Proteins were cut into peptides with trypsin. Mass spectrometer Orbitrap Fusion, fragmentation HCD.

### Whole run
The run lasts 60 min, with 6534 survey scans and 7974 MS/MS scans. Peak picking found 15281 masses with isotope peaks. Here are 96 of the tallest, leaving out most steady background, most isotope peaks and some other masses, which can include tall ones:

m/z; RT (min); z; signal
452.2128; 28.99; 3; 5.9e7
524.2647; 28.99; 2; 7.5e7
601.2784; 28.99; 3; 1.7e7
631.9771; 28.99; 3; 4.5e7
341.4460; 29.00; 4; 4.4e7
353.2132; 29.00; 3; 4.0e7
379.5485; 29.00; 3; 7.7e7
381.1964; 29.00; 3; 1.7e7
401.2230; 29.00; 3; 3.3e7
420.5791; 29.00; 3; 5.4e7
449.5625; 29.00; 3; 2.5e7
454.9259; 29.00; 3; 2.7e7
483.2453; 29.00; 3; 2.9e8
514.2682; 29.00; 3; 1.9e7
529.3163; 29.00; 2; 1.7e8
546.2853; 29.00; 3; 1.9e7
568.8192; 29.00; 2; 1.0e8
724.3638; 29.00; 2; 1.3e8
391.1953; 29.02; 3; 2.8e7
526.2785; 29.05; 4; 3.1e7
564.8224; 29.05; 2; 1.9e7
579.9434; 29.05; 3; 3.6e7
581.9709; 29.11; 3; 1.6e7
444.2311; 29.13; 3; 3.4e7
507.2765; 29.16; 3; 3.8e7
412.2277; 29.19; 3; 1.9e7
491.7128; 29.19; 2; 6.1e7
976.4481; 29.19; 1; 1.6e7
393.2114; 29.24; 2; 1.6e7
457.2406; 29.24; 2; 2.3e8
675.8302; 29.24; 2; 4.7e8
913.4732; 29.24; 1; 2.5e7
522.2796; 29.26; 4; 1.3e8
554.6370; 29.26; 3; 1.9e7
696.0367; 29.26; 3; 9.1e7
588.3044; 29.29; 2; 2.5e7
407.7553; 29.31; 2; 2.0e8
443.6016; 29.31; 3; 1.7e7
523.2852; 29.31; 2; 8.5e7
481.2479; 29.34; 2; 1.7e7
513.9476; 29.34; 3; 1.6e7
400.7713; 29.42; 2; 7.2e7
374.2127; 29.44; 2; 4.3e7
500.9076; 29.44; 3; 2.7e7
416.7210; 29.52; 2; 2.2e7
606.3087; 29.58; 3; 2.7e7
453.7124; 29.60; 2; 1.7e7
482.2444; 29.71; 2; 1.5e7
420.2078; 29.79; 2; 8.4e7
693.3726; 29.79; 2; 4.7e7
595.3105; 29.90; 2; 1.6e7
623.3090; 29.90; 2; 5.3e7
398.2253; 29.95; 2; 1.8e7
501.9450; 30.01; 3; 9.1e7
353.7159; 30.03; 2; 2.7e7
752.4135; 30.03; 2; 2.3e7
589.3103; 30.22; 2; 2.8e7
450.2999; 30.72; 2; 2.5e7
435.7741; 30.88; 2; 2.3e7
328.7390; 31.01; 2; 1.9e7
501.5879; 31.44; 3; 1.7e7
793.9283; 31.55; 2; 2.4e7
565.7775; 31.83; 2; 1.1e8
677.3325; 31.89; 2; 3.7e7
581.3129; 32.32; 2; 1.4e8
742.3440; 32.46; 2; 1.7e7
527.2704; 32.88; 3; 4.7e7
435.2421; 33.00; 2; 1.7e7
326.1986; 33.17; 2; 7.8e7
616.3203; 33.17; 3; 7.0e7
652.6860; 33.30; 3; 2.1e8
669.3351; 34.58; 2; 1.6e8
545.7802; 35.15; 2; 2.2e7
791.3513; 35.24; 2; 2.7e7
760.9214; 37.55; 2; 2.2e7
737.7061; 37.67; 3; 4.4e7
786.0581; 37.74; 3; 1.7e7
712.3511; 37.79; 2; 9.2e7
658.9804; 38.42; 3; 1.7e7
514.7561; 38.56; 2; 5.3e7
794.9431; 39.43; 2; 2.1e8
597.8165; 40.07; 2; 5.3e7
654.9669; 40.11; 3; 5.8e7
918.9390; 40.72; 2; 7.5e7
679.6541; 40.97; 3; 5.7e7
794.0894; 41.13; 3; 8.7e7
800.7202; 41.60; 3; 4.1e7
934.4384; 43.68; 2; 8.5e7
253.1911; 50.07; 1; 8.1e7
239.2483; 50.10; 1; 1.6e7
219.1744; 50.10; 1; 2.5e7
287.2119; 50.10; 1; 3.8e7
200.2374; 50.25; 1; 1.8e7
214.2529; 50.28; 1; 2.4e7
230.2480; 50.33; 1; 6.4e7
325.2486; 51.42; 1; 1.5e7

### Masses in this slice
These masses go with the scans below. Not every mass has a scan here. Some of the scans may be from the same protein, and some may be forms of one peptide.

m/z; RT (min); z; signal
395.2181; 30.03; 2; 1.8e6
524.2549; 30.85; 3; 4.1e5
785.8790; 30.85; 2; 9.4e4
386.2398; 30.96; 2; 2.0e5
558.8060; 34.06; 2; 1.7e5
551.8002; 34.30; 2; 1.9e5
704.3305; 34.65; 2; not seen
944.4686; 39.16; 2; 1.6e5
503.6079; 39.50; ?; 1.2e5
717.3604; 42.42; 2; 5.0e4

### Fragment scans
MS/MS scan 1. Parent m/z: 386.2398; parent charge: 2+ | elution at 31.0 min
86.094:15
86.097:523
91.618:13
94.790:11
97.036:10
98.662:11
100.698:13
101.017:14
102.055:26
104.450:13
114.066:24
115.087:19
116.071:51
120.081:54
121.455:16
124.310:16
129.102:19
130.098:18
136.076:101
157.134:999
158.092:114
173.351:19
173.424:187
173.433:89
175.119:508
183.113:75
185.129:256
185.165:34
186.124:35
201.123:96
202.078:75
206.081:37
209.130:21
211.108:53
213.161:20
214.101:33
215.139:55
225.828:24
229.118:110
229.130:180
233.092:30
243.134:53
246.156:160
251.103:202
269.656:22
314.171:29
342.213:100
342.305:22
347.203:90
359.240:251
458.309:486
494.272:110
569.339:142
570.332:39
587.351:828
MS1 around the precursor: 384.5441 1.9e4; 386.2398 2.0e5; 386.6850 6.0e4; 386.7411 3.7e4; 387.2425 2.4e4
Assigned peaks: y1 +R at 175.119, y2 +A at 246.156, y3 +L at 359.240, y4 +V at 458.309, y5 +E at 587.351, b2 +AL at 185.129, b3 +E at 314.171, y1-NH3 at 158.092, y2-NH3 at 229.130, y3-NH3 at 342.213, y5-H2O at 569.339, a2 at 157.134, int. VL-CO at 185.165, int. EV-CO at 201.123, int. EV-H2O at 211.108, int. VL at 213.161, int. LE-CO at 215.139, int. EV at 229.118, int. LE at 243.134, imm L/I at 86.097, imm E at 102.055
Candidates, best first:
  ALEVLAR: 0.85
  another sequence or form: 0.15
Protein: Sodium/potassium-transporting ATPase subunit alpha (atp1a2a, A0A1S3M0J7, Salmo salar)

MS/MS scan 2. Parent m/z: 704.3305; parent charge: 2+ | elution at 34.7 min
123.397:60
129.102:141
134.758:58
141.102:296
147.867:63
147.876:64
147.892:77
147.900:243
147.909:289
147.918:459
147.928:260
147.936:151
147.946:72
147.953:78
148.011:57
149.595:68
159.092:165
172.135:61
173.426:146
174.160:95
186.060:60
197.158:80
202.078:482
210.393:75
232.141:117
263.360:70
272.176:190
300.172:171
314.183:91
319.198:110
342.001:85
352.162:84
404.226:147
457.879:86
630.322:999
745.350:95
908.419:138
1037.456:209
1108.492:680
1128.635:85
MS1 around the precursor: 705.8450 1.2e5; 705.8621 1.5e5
Assigned peaks: y2 +GR at 232.141, y4 +AT at 404.226, y6 +PE at 630.322, y7 +D at 745.350, y8 +Y at 908.419, y9 +E at 1037.456, y10 +A at 1108.492, b2 +IW at 300.172, a2 at 272.176, imm W at 159.092
Candidates, best first:
  IWAEYDPEATGR: 0.99
Protein: Voltage-dependent L-type calcium channel subunit alpha (LOC106583479, A0A1S3P6K3, Salmo salar)

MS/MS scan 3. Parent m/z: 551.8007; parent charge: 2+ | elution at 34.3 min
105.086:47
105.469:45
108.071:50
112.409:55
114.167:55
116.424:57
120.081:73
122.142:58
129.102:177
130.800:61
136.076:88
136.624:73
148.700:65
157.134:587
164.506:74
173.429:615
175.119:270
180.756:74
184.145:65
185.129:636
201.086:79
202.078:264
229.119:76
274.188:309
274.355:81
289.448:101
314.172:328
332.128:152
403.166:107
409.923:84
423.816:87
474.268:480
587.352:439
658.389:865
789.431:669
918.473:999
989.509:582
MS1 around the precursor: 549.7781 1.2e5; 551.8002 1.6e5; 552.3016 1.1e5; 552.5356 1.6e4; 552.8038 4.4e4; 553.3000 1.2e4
Assigned peaks: y1 +R at 175.119, y2 +V at 274.188, y4 +AE at 474.268, y5 +L at 587.352, y6 +A at 658.389, y7 +M at 789.431, y8 +E at 918.473, y9 +A at 989.509, b2 +IA at 185.129, b3 +E at 314.172, a2 at 157.134, int. AE at 201.086, int. EV at 229.119, int. AEM at 332.128, int. AEMA at 403.166
Candidates, best first:
  IAEMALAEVR: 0.99
Protein: Uncharacterized abhydrolase domain-containing protein DDB_G0269086 isoform X1 (unm_hu7910, A0A1S3QBJ0, Salmo salar)

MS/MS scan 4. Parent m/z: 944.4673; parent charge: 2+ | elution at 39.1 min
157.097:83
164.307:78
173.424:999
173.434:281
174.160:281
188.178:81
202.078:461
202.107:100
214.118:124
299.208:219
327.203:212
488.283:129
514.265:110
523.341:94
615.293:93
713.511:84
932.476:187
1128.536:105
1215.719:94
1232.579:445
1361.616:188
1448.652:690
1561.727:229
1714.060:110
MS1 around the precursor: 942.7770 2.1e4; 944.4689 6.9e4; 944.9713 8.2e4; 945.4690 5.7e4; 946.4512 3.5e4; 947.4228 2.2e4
Assigned peaks: y4 at 488.283, y8 at 932.476, y11 +GNE at 1232.579, y12 +E at 1361.616, y13 +S at 1448.652, y14 +I at 1561.727, b2 +GV at 157.097, b3 +G at 214.118, b4 +I at 327.203, a4 at 299.208
Candidates, best first:
  GVGIISEGNETVEDIAER: 0.90
Protein: Sodium/potassium-transporting ATPase subunit alpha (atp1a2a, A0A1S3M0J7, Salmo salar)

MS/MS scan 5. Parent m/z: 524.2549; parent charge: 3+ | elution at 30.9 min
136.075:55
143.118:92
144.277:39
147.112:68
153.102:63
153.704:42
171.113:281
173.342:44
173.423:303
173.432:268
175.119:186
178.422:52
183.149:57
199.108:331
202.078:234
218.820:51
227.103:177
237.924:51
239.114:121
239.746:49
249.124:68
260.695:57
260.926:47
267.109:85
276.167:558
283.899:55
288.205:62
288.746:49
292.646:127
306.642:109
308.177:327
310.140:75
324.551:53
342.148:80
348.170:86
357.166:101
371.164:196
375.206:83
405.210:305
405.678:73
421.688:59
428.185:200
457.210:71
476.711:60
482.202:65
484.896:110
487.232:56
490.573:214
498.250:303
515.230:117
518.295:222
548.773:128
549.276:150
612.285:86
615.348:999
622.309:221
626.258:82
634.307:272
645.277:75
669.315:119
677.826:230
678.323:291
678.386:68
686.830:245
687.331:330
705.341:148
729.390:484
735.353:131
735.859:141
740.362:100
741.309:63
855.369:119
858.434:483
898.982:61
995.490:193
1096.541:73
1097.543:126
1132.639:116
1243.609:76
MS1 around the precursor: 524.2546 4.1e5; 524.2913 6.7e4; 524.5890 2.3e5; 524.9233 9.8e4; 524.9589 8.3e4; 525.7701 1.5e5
Assigned peaks: y1 +R at 175.119, y2 +T at 276.167, y3 +E at 405.210, y4 +L at 518.295, y5 +P at 615.348, y5^2 at 308.177, y6 +N at 729.390, y7 +E at 858.434, y8 +H at 995.490, y8^2 at 498.250, y9 +T at 1096.541, y9^2 at 548.773, y10 +F at 1243.609, y10^2 at 622.309, y11^2 +E at 686.830, y12^2 +P at 735.353, y12^3 at 490.573, b2 +TP at 199.108, b6^2 at 357.166, b7^2 +E at 421.688, y11-H2O^2 at 677.826, b3-H2O at 310.140, b4-H2O at 457.210, a2 at 171.113, int. PE at 227.103, int. TH at 239.114, int. FT at 249.124, int. HE at 267.109, int. THEN at 482.202, y9^2 iso1 at 549.276, y11-H2O^2 iso1 at 678.323, y11^2 iso1 at 687.331, y12^2 iso1 at 735.859
Candidates, best first:
  TPEFTHENPLETR: 0.99
Protein: Sodium/potassium-transporting ATPase subunit alpha (atp1a2a, A0A1S3M0J7, Salmo salar)

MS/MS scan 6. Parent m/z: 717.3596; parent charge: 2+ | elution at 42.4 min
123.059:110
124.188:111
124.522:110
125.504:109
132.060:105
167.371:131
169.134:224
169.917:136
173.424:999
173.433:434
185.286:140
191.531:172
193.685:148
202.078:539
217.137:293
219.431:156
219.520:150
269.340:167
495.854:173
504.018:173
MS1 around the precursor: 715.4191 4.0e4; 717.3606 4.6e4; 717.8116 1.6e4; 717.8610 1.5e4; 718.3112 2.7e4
Assigned peaks: nothing assigned
Candidates, best first: no reliable match

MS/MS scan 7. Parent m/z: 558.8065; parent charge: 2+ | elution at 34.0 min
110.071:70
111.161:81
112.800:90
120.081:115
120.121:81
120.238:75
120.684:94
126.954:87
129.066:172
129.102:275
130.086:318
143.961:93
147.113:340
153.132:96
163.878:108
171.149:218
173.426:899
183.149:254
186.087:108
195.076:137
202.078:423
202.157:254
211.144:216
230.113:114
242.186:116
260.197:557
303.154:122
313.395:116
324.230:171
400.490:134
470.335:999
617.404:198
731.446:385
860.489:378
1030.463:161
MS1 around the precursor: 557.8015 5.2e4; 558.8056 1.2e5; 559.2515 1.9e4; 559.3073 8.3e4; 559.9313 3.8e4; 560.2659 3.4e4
Assigned peaks: y1 +K at 147.113, y2 +L at 260.197, y4 +PI at 470.335, y5 +F at 617.404, y6 +N at 731.446, y7 +E at 860.489, b2 +AG at 129.066, y1-H2O at 129.102, y1-NH3 at 130.086, y2-H2O at 242.186, int. PI-CO at 183.149, int. GQ at 186.087, int. PI at 211.144, int. PIL at 324.230, imm F at 120.081
Candidates, best first:
  AGQENFPILK: 0.99
Protein: Sodium/potassium-transporting ATPase subunit alpha (atp1a2a, A0A1S3M0J7, Salmo salar)

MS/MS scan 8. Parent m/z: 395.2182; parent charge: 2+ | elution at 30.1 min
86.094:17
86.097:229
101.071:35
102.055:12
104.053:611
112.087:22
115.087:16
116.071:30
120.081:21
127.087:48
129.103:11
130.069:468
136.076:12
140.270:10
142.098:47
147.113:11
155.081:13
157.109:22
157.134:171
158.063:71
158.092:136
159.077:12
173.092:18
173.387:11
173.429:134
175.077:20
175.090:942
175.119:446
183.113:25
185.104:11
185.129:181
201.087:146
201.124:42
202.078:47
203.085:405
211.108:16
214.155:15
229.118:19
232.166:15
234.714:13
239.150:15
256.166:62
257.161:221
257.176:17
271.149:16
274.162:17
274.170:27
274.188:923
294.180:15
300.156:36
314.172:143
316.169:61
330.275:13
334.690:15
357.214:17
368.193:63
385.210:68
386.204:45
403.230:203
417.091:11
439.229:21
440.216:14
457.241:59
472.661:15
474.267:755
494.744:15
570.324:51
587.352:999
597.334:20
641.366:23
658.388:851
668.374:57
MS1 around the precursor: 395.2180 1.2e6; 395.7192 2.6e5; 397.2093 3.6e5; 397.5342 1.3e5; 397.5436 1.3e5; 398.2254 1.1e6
Relative to scan 3, this peptide measures about 313.16 Da lighter. Shared peaks include that scan's y1, y2, y4, y5 and y6.
Assigned peaks: y1 +R at 175.119, y2 +V at 274.188, y3 +E at 403.230, y4 +A at 474.267, y5 +L at 587.352, y5^2 at 294.180, y6 +A at 658.388, b2 +MA at 203.085, b3 +L at 316.169, y1-H2O at 157.109, y1-NH3 at 158.092, y2-NH3 at 257.161, y3-NH3 at 386.204, y4-NH3 at 457.241, y5-NH3 at 570.324, y6-NH3 at 641.366, a2 at 175.090, int. AL-CO at 157.134, int. AE-CO at 173.092, int. AL at 185.129, int. AE at 201.087, int. EV-CO at 201.124, int. EV-H2O at 211.108, int. EV at 229.118, int. ALA at 256.166, int. AEV at 300.156, int. LAE at 314.172, int. ALAE at 385.210, imm L/I at 86.097, imm E at 102.055, imm M at 104.053, imm R-NH3 at 112.087
Candidates, best first:
  MALAEVR: 0.99
Protein: Uncharacterized abhydrolase domain-containing protein DDB_G0269086 isoform X1 (unm_hu7910, A0A1S3QBJ0, Salmo salar)

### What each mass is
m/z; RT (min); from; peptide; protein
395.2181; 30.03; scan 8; MALAEVR; Uncharacterized abhydrolase domain-containing protein DDB_G0269086 isoform X1 (A0A1S3QBJ0)
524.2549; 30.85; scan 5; TPEFTHENPLETR; atp1a2a
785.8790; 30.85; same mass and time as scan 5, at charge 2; TPEFTHENPLETR; atp1a2a
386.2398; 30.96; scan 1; ALEVLAR; atp1a2a
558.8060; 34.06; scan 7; AGQENFPILK; atp1a2a
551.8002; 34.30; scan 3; IAEMALAEVR; Uncharacterized abhydrolase domain-containing protein DDB_G0269086 isoform X1 (A0A1S3QBJ0)
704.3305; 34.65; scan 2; IWAEYDPEATGR; Voltage-dependent L-type calcium channel subunit alpha (A0A1S3P6K3)
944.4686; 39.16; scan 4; GVGIISEGNETVEDIAER; atp1a2a
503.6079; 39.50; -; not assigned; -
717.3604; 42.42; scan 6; not assigned; -

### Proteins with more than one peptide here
- Scans 1, 4, 5 and 7: 4 peptides of Sodium/potassium-transporting ATPase subunit alpha (atp1a2a, A0A1S3M0J7, Salmo salar). These scans cover residues 57-63, 217-229, 424-433 and 618-635 of its 1011 residues.
- Scans 3 and 8: 2 peptides of Uncharacterized abhydrolase domain-containing protein DDB_G0269086 isoform X1 (unm_hu7910, A0A1S3QBJ0, Salmo salar). These scans cover residues 259-268 of its 1002 residues.